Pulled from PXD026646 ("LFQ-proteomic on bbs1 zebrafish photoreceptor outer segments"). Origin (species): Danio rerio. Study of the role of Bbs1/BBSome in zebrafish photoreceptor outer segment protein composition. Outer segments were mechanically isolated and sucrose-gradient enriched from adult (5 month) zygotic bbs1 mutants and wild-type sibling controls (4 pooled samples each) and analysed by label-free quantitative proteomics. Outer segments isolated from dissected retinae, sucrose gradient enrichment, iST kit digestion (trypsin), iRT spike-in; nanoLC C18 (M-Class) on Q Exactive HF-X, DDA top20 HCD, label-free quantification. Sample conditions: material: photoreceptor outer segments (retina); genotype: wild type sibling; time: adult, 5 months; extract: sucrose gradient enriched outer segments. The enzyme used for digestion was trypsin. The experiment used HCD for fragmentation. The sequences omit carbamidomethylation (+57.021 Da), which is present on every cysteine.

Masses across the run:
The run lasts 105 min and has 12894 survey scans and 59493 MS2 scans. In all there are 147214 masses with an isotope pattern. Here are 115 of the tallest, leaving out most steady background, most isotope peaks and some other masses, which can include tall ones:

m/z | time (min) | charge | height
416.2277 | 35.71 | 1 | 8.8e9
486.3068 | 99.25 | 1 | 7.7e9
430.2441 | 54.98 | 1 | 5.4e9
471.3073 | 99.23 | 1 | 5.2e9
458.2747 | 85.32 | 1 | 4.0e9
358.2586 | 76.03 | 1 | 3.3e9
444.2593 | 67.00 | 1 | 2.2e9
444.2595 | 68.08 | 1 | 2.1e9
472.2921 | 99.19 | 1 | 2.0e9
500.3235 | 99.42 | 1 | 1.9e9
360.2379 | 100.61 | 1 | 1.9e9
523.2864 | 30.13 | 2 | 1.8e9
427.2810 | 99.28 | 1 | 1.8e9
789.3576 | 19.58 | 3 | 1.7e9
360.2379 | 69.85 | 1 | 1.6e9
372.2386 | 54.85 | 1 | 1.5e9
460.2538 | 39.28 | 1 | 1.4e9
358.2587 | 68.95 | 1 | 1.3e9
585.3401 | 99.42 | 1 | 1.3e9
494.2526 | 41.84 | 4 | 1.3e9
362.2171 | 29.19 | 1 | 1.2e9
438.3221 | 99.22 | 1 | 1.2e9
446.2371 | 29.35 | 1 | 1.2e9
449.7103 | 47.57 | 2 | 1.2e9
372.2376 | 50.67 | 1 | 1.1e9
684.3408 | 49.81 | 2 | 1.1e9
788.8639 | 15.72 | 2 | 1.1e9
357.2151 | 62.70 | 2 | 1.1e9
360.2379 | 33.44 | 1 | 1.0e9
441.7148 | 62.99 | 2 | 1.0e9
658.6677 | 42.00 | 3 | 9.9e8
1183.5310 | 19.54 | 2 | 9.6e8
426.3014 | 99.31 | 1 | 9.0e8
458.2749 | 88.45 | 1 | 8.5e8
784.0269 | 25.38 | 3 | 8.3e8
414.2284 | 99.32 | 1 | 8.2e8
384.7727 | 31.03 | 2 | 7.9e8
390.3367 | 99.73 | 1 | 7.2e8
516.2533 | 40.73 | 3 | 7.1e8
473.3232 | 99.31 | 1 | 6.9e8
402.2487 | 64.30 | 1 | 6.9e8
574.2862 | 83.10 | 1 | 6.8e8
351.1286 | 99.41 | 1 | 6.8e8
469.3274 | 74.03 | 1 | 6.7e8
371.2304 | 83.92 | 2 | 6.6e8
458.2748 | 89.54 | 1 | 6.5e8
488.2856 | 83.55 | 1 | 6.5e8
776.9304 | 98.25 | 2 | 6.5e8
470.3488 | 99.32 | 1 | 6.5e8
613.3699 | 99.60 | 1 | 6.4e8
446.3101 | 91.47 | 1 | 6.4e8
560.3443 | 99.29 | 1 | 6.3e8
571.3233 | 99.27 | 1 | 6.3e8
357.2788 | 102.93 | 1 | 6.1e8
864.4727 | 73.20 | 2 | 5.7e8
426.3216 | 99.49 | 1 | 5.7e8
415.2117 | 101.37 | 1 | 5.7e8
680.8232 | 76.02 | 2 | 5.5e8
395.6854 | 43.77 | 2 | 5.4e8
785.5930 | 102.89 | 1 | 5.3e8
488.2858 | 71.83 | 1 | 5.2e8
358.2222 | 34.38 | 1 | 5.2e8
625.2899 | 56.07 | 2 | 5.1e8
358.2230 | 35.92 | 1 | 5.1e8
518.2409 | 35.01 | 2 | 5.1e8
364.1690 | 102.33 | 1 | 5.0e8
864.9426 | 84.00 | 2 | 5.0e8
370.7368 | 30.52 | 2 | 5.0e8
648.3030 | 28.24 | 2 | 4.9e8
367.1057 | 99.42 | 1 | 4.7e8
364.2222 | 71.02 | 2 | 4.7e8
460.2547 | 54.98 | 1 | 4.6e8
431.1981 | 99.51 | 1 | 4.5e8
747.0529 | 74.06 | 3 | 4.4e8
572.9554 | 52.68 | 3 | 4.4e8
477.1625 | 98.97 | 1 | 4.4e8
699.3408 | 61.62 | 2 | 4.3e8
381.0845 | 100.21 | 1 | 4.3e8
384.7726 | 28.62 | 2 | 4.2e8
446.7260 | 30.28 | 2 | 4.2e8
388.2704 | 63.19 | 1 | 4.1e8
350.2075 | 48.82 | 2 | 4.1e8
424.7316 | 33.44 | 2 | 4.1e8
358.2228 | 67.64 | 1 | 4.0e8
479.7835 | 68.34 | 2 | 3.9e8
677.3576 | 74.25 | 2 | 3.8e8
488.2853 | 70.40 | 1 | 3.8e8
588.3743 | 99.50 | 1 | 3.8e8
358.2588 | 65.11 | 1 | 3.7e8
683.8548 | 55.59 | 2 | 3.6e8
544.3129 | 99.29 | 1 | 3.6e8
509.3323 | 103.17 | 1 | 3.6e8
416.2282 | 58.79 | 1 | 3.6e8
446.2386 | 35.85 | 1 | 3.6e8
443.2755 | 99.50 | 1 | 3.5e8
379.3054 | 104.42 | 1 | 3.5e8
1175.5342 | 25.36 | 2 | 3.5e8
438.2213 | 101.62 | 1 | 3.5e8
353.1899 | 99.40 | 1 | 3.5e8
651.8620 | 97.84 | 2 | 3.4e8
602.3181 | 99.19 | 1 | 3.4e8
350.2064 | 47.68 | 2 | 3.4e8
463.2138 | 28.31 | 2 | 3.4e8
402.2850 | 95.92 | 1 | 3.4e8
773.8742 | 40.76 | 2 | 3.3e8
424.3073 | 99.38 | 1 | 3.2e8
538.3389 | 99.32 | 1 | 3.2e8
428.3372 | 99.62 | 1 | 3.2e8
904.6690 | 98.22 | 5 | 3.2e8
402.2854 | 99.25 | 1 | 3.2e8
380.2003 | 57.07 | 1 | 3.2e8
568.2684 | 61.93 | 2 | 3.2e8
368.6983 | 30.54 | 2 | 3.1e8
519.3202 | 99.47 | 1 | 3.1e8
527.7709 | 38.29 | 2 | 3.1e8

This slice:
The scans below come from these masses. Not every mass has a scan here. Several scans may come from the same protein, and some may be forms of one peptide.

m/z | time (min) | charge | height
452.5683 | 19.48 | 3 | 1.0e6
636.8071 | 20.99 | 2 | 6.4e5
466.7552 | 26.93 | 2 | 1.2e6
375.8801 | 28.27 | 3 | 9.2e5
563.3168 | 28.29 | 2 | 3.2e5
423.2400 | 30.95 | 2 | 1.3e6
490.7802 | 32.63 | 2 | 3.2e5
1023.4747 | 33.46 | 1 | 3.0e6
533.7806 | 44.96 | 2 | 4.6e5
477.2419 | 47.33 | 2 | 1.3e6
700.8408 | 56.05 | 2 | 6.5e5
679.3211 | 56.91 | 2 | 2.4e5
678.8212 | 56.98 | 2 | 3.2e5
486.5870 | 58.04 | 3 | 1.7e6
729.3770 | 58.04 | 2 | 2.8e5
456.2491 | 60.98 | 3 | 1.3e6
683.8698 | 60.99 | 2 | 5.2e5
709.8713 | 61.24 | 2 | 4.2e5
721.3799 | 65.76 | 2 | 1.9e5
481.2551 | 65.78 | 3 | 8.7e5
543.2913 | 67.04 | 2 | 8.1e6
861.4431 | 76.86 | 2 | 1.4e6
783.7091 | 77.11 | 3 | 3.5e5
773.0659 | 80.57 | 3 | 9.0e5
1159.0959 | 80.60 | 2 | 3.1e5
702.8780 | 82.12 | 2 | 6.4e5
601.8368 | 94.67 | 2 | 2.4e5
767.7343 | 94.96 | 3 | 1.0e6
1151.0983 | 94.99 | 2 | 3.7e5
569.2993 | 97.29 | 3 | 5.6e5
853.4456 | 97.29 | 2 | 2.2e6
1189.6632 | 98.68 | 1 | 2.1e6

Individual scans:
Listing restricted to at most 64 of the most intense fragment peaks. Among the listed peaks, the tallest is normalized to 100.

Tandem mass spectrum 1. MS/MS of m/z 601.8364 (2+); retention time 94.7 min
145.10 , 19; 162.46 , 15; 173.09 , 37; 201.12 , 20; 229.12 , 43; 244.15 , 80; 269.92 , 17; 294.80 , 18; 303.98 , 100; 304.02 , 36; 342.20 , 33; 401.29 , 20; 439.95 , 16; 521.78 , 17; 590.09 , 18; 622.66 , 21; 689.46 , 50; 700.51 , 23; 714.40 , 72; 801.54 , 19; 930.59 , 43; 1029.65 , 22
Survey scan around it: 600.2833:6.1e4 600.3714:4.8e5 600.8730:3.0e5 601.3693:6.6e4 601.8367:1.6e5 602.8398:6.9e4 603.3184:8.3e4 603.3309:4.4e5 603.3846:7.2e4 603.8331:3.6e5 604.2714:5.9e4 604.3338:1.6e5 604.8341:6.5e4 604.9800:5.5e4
ID: LDLFPVELEK - 90%
Fragment ions: 714.40: y6+, 229.12: b2+, 342.20: b3+, 201.12: a2+

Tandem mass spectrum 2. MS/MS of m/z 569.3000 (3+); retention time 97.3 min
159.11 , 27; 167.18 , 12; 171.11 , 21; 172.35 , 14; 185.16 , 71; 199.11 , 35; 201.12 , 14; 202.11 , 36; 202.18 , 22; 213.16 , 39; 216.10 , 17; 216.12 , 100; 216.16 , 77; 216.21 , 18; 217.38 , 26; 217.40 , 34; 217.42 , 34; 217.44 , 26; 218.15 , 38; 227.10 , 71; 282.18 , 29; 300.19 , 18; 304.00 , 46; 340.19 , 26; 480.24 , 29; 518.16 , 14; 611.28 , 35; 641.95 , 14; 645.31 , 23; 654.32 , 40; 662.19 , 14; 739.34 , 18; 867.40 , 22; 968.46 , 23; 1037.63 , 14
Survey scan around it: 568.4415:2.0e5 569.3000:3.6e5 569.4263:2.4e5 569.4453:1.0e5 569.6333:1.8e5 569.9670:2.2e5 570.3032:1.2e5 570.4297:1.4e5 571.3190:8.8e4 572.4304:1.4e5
ID: VLSVPELTQQMFDAK - 99%
Fragment ions: 185.16: a2+, 654.32: y11++, 213.16: b2+, 218.15: y2+, 611.28: y5+, 480.24: y4+, 282.18: b3-H2O+, 340.19: internal PEL, 645.31: y11-H2O++, 968.46: y8+, 867.40: y7+, 739.34: y6+, 300.19: b3+, 201.12: y2-NH3+

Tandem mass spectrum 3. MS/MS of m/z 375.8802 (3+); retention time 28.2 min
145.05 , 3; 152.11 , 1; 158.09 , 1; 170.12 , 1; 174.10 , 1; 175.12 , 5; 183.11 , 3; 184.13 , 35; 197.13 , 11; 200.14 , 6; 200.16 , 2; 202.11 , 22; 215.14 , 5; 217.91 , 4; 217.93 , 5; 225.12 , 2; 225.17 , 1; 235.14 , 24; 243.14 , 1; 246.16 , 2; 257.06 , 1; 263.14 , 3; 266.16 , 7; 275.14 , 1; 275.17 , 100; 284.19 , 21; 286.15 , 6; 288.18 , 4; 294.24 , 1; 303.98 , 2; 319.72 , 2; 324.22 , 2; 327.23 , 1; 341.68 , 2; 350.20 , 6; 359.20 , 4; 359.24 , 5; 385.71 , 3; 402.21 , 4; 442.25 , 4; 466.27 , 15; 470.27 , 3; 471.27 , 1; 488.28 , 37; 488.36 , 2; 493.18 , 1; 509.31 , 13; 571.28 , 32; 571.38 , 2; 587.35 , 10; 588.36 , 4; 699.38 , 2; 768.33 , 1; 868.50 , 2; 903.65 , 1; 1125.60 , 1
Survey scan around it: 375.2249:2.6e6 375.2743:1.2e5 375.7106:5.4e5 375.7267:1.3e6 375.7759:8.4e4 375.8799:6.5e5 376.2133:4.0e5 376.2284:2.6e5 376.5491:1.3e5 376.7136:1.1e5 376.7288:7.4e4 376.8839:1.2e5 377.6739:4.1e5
ID: ELLAKPDSPR - 99%
Fragment ions: 571.28: y5+, 286.15: y5++, 350.20: y6++, 215.14: a2+, 175.12: y1+, 359.20: y3+, 442.25: y8++, 385.71: y7++, 699.38: y6+, 225.12: b2-H2O+, 341.68: y6-NH3++, 243.14: b2+, 158.09: y1-NH3+

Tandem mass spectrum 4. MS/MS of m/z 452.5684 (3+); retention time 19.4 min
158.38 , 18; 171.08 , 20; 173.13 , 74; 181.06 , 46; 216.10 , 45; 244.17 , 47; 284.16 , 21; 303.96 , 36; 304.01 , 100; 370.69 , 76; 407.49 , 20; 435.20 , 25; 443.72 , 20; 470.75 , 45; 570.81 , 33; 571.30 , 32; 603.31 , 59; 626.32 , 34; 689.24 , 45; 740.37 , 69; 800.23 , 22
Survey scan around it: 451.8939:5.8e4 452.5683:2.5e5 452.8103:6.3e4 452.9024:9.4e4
ID: SQSITVHSTGNPK - 90%
Fragment ions: 370.69: y7++, 740.37: y7+, 603.31: y6+, 244.17: y2+, 216.10: b2+, 470.75: y9++, 626.32: y12-NH3++, 570.81: y11++

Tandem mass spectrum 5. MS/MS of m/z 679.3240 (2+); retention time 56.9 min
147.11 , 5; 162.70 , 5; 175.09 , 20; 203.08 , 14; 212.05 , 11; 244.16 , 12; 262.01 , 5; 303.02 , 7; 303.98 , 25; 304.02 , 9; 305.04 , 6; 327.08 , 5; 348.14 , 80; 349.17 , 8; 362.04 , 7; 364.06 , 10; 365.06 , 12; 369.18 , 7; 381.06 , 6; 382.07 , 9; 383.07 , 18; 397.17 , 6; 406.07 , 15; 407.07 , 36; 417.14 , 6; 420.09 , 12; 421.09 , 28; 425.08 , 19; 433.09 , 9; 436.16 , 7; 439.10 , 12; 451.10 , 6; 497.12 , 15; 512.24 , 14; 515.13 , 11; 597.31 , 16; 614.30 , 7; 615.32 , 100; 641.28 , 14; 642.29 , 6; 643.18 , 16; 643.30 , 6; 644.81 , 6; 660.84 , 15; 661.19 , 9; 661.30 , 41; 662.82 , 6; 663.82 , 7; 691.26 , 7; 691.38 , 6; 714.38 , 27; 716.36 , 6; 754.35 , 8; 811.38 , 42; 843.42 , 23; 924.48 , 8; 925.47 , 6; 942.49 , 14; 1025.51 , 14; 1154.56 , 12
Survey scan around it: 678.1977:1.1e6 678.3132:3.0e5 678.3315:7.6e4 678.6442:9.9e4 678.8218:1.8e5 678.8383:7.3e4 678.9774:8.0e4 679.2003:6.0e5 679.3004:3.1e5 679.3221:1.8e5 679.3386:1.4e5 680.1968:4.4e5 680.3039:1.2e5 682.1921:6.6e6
ID: AMETLGIEYSDK as its M+1 isotope - 99%
Fragment ions: 811.38: y7+, 175.09: a2+, 1025.51: y9+, 641.28: y5+, 512.24: y4+, 203.08: b2+, 1154.56: y10+, 349.17: y3+, 924.48: y8+, 754.35: y6+, 369.18: y6-NH3++, 716.36: b7+, 643.30: y11++, 147.11: y1+

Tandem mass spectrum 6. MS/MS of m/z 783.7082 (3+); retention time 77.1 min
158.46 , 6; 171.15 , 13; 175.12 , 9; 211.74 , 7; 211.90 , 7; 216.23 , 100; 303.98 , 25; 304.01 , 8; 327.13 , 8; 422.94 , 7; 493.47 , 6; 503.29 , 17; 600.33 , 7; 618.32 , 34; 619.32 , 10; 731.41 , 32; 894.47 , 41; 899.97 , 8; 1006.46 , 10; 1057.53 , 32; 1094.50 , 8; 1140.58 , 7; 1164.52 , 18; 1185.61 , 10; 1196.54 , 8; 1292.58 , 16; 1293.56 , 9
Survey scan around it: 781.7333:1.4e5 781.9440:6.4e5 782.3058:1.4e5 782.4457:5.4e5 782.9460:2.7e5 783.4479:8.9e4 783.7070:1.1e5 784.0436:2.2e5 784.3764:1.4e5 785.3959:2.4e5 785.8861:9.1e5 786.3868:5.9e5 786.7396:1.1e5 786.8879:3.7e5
ID: SREYQLNDSAQYYLDSLQR - 90%
Fragment ions: 894.47: y7+, 618.32: y5+, 731.41: y6+, 1057.53: y8+, 1164.52: b10+, 503.29: y4+, 1292.58: b11+, 1185.61: y9+, 1006.46: b8+, 175.12: y1+, 327.13: internal YY

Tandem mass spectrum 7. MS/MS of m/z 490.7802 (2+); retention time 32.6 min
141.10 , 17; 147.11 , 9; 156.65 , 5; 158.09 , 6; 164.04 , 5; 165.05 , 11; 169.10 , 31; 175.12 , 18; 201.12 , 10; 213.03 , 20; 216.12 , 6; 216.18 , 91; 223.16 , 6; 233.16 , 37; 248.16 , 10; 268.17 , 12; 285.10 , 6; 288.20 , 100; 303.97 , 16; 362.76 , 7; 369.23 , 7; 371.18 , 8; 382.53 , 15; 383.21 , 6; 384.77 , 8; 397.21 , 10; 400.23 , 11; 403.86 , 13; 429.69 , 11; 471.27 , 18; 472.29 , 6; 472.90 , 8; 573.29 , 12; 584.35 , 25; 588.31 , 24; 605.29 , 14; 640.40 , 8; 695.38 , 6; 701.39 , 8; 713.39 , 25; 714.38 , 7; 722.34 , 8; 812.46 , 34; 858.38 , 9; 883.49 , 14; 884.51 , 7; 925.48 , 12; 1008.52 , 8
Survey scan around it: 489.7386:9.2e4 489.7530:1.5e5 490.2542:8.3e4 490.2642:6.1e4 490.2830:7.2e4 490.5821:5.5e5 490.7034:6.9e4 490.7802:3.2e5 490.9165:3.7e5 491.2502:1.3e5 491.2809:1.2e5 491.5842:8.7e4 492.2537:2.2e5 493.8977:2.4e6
ID: PAVEIAPQR - 99%
Fragment ions: 812.46: y7+, 169.10: b2+, 584.35: y5+, 713.39: y6+, 175.12: y1+, 471.27: y4+, 141.10: a2+, 883.49: y8+, 268.17: b3+, 400.23: y3+, 397.21: b4+, 695.38: y6-H2O+, 158.09: y1-NH3+

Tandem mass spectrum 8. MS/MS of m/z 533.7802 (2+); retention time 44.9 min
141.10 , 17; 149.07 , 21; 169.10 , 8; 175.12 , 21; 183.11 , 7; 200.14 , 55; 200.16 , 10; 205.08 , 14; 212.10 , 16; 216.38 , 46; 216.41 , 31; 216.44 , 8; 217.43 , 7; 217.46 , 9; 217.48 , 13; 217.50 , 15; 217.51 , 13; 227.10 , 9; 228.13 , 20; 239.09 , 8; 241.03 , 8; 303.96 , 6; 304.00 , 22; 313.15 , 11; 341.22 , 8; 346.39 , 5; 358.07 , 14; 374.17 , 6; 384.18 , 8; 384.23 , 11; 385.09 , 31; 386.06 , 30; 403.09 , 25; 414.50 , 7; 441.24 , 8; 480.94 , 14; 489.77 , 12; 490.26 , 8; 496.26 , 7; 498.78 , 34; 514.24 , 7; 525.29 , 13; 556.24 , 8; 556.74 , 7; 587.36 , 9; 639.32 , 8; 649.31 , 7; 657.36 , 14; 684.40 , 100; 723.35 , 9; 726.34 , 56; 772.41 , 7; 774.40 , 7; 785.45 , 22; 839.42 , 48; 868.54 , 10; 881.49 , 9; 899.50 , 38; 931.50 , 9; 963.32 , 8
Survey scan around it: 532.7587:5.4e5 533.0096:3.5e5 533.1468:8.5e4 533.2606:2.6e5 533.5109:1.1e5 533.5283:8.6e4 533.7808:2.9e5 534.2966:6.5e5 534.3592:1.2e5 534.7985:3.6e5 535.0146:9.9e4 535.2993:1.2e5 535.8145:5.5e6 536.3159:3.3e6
ID: NLISTAYER - 95%
Fragment ions: 726.34: y6+, 200.14: a2+, 839.42: y7+, 175.12: y1+, 228.13: b2+, 341.22: b3+, 639.32: y5+

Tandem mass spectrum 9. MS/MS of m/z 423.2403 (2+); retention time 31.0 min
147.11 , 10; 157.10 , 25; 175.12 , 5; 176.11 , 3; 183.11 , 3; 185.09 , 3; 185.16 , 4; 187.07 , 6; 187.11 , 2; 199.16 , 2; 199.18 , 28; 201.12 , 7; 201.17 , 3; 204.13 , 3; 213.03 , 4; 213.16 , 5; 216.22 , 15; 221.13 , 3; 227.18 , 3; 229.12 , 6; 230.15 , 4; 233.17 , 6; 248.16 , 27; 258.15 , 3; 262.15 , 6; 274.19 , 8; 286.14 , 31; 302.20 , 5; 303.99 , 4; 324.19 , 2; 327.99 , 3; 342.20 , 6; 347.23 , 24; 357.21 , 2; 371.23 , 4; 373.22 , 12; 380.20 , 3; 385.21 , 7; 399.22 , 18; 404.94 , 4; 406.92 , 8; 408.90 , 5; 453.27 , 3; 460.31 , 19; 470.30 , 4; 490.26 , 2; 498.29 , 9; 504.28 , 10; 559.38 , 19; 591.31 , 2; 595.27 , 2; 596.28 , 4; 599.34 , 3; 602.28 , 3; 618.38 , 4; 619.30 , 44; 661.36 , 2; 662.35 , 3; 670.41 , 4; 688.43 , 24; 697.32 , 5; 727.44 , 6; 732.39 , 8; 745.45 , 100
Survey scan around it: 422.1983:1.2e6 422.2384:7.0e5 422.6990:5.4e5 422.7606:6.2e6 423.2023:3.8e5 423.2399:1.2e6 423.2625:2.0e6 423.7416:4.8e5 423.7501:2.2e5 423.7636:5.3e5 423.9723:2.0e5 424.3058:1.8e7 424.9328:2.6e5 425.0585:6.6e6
ID: LIDTEVR - 90%
Fragment ions: 619.30: y5+, 199.18: a2+, 504.28: y4+, 732.39: y6+, 274.19: y2+, 342.20: b3+, 175.12: y1+, 227.18: b2+, 602.28: y5-NH3+, 324.19: b3-H2O+

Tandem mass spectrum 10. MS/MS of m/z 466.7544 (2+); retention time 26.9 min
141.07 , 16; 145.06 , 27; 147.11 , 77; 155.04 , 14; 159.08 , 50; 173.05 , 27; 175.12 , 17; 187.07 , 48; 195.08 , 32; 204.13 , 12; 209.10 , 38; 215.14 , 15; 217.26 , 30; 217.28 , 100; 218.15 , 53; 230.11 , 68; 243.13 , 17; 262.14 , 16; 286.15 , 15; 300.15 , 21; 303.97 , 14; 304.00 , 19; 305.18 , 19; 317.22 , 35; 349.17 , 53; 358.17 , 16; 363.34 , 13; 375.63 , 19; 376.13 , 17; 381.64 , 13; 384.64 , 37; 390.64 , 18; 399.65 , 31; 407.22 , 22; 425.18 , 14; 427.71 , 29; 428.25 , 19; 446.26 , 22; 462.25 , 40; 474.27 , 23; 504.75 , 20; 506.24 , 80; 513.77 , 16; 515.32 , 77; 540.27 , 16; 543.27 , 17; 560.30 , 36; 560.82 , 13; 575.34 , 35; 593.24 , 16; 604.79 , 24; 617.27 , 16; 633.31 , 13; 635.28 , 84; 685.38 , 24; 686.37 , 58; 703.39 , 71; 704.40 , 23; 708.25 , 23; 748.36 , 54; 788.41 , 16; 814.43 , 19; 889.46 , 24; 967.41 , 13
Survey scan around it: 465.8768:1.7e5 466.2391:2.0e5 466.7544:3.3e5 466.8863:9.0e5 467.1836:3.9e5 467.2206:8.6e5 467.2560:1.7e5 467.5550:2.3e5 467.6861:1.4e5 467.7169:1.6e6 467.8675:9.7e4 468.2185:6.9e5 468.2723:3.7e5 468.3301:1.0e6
ID: TQQLLSDK - 99%
Fragment ions: 147.11: y1+, 703.39: y6+, 230.11: b2+, 686.37: y6-NH3+, 349.17: y3+, 462.25: y4+, 575.34: y5+, 685.38: y6-H2O+, 407.22: y7-H2O++, 814.43: y7-NH3+, 358.17: b3+, 262.14: y2+

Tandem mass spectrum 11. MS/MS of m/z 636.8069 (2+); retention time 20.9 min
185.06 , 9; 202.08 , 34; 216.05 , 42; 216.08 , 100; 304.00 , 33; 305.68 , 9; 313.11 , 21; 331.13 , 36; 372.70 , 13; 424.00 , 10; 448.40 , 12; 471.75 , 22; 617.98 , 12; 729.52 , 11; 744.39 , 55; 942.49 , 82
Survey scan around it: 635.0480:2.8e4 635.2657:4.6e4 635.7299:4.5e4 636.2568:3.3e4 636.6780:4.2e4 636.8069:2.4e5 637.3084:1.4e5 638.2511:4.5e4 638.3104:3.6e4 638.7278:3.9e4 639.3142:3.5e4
ID: NSEPTPSNAEVK - 90%
Fragment ions: 942.49: y9+, 744.39: y7+, 331.13: b3+, 202.08: b2+, 471.75: y9++, 313.11: b3-H2O+, 372.70: y7++, 185.06: b2-NH3+

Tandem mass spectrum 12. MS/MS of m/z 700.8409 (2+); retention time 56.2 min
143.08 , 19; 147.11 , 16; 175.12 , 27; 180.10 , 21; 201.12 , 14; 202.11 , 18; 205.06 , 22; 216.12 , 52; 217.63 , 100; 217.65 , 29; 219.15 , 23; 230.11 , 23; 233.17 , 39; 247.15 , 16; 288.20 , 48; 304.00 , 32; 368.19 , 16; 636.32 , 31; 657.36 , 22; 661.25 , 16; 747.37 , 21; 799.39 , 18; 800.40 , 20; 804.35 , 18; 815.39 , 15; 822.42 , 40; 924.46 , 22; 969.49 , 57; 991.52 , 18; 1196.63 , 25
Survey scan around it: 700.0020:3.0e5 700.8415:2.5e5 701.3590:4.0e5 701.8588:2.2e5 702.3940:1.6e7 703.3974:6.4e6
ID: GM[Oxidation]GGLFSVSETTAK - 90%
Fragment ions: 969.49: y9+, 822.42: y8+, 636.32: y6+, 1196.63: y12+, 205.06: b2+, 368.19: y7++, 147.11: y1+, 201.12: y2-NH3+

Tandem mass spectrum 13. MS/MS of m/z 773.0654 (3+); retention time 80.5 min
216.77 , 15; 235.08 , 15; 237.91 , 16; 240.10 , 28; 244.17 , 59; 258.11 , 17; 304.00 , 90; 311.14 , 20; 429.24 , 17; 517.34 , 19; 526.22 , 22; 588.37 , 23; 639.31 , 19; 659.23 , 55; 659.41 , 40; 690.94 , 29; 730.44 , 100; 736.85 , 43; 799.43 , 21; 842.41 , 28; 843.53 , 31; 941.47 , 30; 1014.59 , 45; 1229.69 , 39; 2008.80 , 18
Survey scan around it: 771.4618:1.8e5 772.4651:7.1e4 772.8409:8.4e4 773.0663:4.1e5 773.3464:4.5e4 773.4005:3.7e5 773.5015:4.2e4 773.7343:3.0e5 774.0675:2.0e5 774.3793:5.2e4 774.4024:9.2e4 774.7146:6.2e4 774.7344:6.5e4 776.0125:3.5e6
ID: EQASQLGGAVM[Oxidation]SGAGNIAAATGLVK - 90%
Fragment ions: 730.44: y8+, 1014.59: y11+, 659.41: y7+, 1229.69: y14+, 843.53: y9+, 941.47: b10+, 240.10: b2-H2O+, 842.41: b9+, 588.37: y6+, 526.22: b5-H2O+, 311.14: b3-H2O+, 639.31: b6-H2O+, 517.34: y5+, 258.11: b2+, 235.08: internal M[Oxidation]S

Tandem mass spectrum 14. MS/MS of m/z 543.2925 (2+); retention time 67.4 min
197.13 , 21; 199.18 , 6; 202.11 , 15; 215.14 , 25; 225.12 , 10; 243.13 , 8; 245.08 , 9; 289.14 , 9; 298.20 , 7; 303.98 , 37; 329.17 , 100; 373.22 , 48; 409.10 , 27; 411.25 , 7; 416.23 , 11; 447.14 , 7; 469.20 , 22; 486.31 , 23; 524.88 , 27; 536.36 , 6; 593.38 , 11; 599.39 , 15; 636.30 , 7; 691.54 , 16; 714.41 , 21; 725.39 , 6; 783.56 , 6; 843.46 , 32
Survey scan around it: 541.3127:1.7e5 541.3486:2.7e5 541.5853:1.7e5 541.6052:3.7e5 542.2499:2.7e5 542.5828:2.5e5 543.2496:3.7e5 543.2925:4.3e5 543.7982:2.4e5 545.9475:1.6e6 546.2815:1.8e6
ID: ELEDLLPTR - 90%
Fragment ions: 373.22: y3+, 843.46: y7+, 215.14: a2+, 486.31: y4+, 469.20: b4-H2O+, 714.41: y6+, 599.39: y5+, 225.12: b2-H2O+, 243.13: b2+

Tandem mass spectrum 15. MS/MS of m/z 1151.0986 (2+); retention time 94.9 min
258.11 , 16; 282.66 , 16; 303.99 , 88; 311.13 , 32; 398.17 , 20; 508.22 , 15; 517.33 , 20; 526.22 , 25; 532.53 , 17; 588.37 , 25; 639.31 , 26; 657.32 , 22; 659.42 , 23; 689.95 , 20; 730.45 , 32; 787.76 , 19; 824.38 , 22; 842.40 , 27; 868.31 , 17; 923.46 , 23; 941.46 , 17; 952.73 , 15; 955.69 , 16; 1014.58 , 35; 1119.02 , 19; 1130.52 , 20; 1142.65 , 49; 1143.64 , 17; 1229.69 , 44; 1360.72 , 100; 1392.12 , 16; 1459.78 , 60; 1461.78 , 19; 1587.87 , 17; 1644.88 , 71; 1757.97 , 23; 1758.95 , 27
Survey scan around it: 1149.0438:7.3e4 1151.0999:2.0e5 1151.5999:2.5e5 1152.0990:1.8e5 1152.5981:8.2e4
Compared with scan 13, the neutral mass is about 15.99 Da lighter. The peaks in common include scan 13's b9+, b10+, y5+, y6+, y7+, y8+, y11+ and y14+.
ID: EQASQLGGAVMSGAGNIAAATGLVK - 99%
Fragment ions: 1360.72: y15+, 1644.88: y19+, 1459.78: y16+, 1142.65: y13+, 1229.69: y14+, 1014.58: y11+, 311.13: b3-H2O+, 730.45: y8+, 842.40: b9+, 639.31: b6-H2O+, 588.37: y6+, 526.22: b5-H2O+, 923.46: b10-H2O+, 659.42: y7+, 1757.97: y20+, 824.38: b9-H2O+, 657.32: b6+, 517.33: y5+, 398.17: b4-H2O+, 941.46: b10+, 1587.87: y18+, 258.11: b2+

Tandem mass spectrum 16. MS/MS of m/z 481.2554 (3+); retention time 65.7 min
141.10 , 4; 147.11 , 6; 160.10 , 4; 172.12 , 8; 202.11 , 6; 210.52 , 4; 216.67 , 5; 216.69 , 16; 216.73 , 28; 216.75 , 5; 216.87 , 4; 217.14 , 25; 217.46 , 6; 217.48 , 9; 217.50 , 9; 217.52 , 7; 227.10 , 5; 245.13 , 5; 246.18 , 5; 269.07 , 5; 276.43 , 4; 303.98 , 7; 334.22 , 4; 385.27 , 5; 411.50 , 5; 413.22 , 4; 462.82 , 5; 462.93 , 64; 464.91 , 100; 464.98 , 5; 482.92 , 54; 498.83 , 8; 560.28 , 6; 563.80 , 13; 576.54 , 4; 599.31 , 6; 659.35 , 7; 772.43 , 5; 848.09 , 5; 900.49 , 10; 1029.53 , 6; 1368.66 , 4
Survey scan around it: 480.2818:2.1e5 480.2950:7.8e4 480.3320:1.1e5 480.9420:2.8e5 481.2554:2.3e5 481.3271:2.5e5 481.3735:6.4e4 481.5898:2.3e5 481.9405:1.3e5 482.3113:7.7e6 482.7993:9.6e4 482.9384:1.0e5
ID: MIAPEGALVFHEK - 99%
Fragment ions: 217.14: a2+, 563.80: y10++, 900.49: y8+, 659.35: y5+, 147.11: y1+, 560.28: y4+, 1029.53: b10+, 599.31: y11++, 245.13: b2+, 772.43: y6+, 413.22: b4+

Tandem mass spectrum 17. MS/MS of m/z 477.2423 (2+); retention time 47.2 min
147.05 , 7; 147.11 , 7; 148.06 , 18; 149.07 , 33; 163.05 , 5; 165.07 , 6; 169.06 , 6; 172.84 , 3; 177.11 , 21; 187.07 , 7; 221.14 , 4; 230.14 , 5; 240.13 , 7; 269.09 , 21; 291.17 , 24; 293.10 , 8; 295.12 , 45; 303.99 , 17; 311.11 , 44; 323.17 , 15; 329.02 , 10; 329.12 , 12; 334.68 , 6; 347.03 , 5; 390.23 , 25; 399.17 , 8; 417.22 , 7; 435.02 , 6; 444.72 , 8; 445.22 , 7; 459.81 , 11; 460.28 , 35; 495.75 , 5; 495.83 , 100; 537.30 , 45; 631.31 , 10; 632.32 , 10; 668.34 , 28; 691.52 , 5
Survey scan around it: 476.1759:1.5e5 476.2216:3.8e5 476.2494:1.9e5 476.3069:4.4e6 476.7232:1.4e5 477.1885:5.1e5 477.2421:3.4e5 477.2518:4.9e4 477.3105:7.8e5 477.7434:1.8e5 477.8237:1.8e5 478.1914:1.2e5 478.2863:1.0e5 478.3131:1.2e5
ID: EGVMFVGSK - 99%
Fragment ions: 537.30: y5+, 668.34: y6+, 390.23: y4+, 291.17: y3+, 399.17: b4-H2O+, 147.11: y1+, 187.07: b2+, 169.06: b2-H2O+, 334.68: y6++

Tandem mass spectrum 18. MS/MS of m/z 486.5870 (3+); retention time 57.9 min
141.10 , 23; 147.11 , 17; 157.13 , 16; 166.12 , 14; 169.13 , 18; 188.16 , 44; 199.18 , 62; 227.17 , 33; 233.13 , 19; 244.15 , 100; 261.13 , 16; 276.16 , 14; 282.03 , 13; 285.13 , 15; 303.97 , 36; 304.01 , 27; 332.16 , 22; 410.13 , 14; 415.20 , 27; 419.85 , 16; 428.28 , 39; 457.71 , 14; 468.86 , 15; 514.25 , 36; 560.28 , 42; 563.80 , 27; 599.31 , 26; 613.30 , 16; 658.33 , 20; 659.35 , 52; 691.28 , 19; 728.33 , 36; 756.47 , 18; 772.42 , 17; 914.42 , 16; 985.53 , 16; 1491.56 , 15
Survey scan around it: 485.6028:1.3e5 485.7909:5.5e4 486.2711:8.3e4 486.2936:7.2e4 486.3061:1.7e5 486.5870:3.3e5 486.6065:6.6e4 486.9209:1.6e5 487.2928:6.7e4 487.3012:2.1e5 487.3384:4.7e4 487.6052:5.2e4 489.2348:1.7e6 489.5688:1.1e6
Against scan 16, this peptide measures about 15.99 Da heavier. Shared peaks include that scan's y1+, y4+, y5+, y6+, y10++ and y11++. Shifted by that mass: scan 16's b2+ to 261.13.
ID: M[Oxidation]IAPEGALVFHEK - 99%
Fragment ions: 659.35: y5+, 560.28: y4+, 563.80: y10++, 599.31: y11++, 332.16: b3+, 233.13: a2+, 772.42: y6+, 147.11: y1+, 261.13: b2+, 276.16: y2+

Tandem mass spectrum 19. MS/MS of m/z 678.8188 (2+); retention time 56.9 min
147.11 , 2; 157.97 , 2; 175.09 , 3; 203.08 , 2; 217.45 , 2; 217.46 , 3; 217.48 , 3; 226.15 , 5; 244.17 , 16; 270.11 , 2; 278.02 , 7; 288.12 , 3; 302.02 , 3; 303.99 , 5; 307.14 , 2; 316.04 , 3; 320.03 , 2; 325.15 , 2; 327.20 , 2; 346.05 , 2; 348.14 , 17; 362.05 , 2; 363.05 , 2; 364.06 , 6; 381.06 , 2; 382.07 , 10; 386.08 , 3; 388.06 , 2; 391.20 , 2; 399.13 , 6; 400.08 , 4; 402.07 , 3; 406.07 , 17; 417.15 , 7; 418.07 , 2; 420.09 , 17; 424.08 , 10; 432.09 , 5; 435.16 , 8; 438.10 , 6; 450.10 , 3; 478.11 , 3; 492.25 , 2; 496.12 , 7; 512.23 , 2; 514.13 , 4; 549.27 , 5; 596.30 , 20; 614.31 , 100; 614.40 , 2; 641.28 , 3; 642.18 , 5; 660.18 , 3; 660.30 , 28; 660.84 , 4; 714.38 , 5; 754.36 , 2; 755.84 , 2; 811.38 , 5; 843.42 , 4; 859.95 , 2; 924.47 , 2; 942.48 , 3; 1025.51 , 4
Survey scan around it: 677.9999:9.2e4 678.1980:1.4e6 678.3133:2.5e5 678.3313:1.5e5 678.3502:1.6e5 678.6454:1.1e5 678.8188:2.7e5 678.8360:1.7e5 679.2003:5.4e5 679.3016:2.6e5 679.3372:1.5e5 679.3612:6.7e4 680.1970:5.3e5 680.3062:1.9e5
ID: AMETLGIEYSDK - 90%
Fragment ions: 811.38: y7+, 1025.51: y9+, 175.09: a2+, 641.28: y5+, 924.47: y8+, 147.11: y1+, 203.08: b2+, 754.36: y6+

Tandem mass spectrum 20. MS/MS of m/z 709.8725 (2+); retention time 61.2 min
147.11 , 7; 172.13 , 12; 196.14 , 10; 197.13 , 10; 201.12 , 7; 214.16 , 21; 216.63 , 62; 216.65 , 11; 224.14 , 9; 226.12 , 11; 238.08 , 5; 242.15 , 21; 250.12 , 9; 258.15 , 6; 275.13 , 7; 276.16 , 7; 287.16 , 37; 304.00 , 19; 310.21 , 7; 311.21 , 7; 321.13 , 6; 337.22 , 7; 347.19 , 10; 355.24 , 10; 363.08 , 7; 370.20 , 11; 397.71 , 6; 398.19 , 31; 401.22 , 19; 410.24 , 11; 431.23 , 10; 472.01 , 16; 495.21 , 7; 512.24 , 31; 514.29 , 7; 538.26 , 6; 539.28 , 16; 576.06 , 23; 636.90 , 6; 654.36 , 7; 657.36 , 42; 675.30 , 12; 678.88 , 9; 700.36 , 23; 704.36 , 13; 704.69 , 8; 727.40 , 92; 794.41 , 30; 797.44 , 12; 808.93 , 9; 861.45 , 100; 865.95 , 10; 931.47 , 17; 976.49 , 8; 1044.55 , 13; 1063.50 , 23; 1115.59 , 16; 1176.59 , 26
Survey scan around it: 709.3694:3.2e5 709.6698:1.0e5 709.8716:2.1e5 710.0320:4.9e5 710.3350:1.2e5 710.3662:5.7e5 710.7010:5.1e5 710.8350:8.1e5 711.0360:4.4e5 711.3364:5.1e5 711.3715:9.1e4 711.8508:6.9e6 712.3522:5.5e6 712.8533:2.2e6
ID: QLISDPSYLPER as its M+1 isotope - 99%
Fragment ions: 861.45: y7+, 1176.59: y10+, 700.36: p-H2O++, 1063.50: y9+, 242.15: b2+, 214.16: a2+, 401.22: y3+, 539.28: b5-H2O+, 355.24: b3+, 431.23: y7++, 224.14: b2-H2O+, 976.49: y8+, 337.22: b3-H2O+, 654.36: b6+, 514.29: y4+

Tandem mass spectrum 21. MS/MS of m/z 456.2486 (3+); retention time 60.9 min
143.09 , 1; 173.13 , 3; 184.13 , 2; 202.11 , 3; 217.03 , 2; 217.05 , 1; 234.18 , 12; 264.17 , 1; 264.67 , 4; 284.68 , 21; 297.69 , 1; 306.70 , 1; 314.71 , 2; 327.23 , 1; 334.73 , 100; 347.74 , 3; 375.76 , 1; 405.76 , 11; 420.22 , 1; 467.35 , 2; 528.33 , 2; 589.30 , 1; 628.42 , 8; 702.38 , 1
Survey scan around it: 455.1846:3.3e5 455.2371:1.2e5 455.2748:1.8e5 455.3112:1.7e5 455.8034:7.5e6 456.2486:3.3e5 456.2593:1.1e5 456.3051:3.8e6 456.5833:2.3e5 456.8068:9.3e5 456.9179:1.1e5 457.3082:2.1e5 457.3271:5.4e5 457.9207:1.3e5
ID: TVEVVHIDIADR - 90%
Fragment ions: 173.13: a2+, 702.38: y6+, 589.30: y5+, 420.22: y7++

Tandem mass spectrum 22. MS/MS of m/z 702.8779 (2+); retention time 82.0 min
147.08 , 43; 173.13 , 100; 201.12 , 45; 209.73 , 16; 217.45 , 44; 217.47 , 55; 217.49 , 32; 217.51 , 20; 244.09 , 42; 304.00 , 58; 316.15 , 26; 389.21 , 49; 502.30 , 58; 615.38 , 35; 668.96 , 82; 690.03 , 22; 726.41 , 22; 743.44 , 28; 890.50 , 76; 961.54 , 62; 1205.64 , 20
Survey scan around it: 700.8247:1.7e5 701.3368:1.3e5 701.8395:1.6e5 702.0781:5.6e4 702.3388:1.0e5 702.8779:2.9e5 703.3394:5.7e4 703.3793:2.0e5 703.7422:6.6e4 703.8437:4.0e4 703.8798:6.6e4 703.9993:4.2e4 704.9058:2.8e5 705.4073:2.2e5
ID: SLDQAFQILNQK - 99%
Fragment ions: 173.13: a2+, 890.50: y7+, 961.54: y8+, 502.30: y4+, 389.21: y3+, 201.12: b2+, 244.09: internal DQ, 615.38: y5+, 743.44: y6+, 316.15: b3+, 726.41: y6-NH3+

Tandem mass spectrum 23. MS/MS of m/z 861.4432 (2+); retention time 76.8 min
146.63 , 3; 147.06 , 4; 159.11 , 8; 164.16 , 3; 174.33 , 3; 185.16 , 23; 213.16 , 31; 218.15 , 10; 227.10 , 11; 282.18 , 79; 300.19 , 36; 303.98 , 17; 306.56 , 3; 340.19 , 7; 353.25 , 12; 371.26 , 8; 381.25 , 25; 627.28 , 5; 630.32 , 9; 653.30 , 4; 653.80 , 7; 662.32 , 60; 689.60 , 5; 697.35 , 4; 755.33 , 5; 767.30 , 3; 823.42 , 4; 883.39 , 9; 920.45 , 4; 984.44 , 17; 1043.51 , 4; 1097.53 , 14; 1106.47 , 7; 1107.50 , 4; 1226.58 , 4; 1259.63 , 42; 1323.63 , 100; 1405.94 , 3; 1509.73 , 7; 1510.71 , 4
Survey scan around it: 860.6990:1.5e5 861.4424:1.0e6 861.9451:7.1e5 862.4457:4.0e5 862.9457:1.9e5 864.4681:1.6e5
Against scan 2, this peptide measures about 15.99 Da heavier. Recurring here: that scan's b2+, b3+ and y2+. Moved by the same mass, divided by the ion's charge: that scan's y5+ to 627.28, y6+ to 755.33, y7+ to 883.39, y8+ to 984.44, y11++ to 662.32.
ID: VLSVPELTQQM[Oxidation]FDAK - 99%
Fragment ions: 1323.63: y11+, 282.18: b3-H2O+, 662.32: y11++, 1259.63: y11-CH4SO+, 300.19: b3+, 213.16: b2+, 381.25: b4-H2O+, 185.16: a2+, 984.44: y8+, 1097.53: y9+, 227.10: internal PE, 218.15: y2+, 630.32: y11-CH4SO++, 883.39: y7+, 653.80: y11-NH3++, 340.19: internal PEL, 1509.73: y13+, 627.28: y5+, 755.33: y6+, 920.45: y8-CH4SO+, 1226.58: y10+, 653.30: y11-H2O++, 697.35: internal PELTQQ

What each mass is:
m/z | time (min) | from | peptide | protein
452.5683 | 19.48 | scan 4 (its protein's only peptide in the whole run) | SQSITVHSTGNPK | si:ch211-132g1.3 (rests on one peptide)
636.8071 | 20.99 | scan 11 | NSEPTPSNAEVK | afg3l2
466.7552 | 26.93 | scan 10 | TQQLLSDK | afg3l2
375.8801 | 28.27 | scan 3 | ELLAKPDSPR | pitpnb
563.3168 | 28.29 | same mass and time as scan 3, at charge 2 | ELLAKPDSPR | pitpnb
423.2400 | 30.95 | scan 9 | LIDTEVR | afg3l2
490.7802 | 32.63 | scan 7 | PAVEIAPQR | mapre1b
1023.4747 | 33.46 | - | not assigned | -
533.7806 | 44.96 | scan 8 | NLISTAYER | afg3l2
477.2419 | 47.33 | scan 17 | EGVMFVGSK | sncb
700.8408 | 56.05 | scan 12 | GM[Oxidation]GGLFSVSETTAK | afg3l2
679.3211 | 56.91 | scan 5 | AMETLGIEYSDK as its M+1 isotope | gnao1b
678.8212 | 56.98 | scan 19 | AMETLGIEYSDK | gnao1b
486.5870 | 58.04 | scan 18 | M[Oxidation]IAPEGALVFHEK | pitpnb
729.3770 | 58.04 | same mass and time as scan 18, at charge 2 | M[Oxidation]IAPEGALVFHEK | pitpnb
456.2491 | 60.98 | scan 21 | TVEVVHIDIADR | pitpnb
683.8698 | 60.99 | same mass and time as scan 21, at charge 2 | TVEVVHIDIADR | pitpnb
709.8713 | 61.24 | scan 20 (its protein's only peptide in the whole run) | QLISDPSYLPER as its M+1 isotope | Rab GDP dissociation inhibitor (A0A0R4IED7) (rests on one peptide)
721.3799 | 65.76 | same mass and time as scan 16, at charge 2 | MIAPEGALVFHEK | pitpnb
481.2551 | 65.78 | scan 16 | MIAPEGALVFHEK | pitpnb
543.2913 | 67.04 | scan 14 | ELEDLLPTR | dnaja2a
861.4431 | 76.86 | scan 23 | VLSVPELTQQM[Oxidation]FDAK | a variant or close relative of tubb4b
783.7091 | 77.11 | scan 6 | SREYQLNDSAQYYLDSLQR | gnao1b
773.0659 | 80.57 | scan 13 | EQASQLGGAVM[Oxidation]SGAGNIAAATGLVK | sncb
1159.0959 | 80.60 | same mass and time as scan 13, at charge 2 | EQASQLGGAVM[Oxidation]SGAGNIAAATGLVK | sncb
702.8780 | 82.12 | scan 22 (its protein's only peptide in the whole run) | SLDQAFQILNQK | enpp6 (rests on one peptide)
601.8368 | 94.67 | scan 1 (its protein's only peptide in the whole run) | LDLFPVELEK | ppp1r9ba (rests on one peptide)
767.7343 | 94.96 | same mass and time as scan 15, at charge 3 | EQASQLGGAVMSGAGNIAAATGLVK | sncb
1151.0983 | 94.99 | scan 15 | EQASQLGGAVMSGAGNIAAATGLVK | sncb
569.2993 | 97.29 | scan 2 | VLSVPELTQQMFDAK | a variant or close relative of tubb4b
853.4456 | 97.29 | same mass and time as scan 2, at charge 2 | VLSVPELTQQMFDAK | a variant or close relative of tubb4b
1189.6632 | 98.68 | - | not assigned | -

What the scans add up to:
- Scans 3, 16, 18 and 21: 3 peptides of Phosphatidylinositol transfer protein beta isoform (pitpnb, F1QRW4). These scans cover residues 74-86, 135-146 and 180-189 of its 272 residues.
- Scans 5, 6 and 19: 2 peptides of Guanine nucleotide-binding protein G(o) subunit alpha (gnao1b, Q6P967). These scans cover residues 87-98 and 144-162 of its 354 residues.
- Scans 8, 9, 10, 11 and 12: 5 peptides of AFG3-like AAA ATPase 2 (afg3l2, A9JRG9). These scans cover residues 78-89, 279-292 and 691-714 of its 800 residues.
- Scans 13, 15 and 17: 2 peptides of Beta-synuclein (sncb, Q7SX92). These scans cover residues 35-43 and 57-81 of its 127 residues.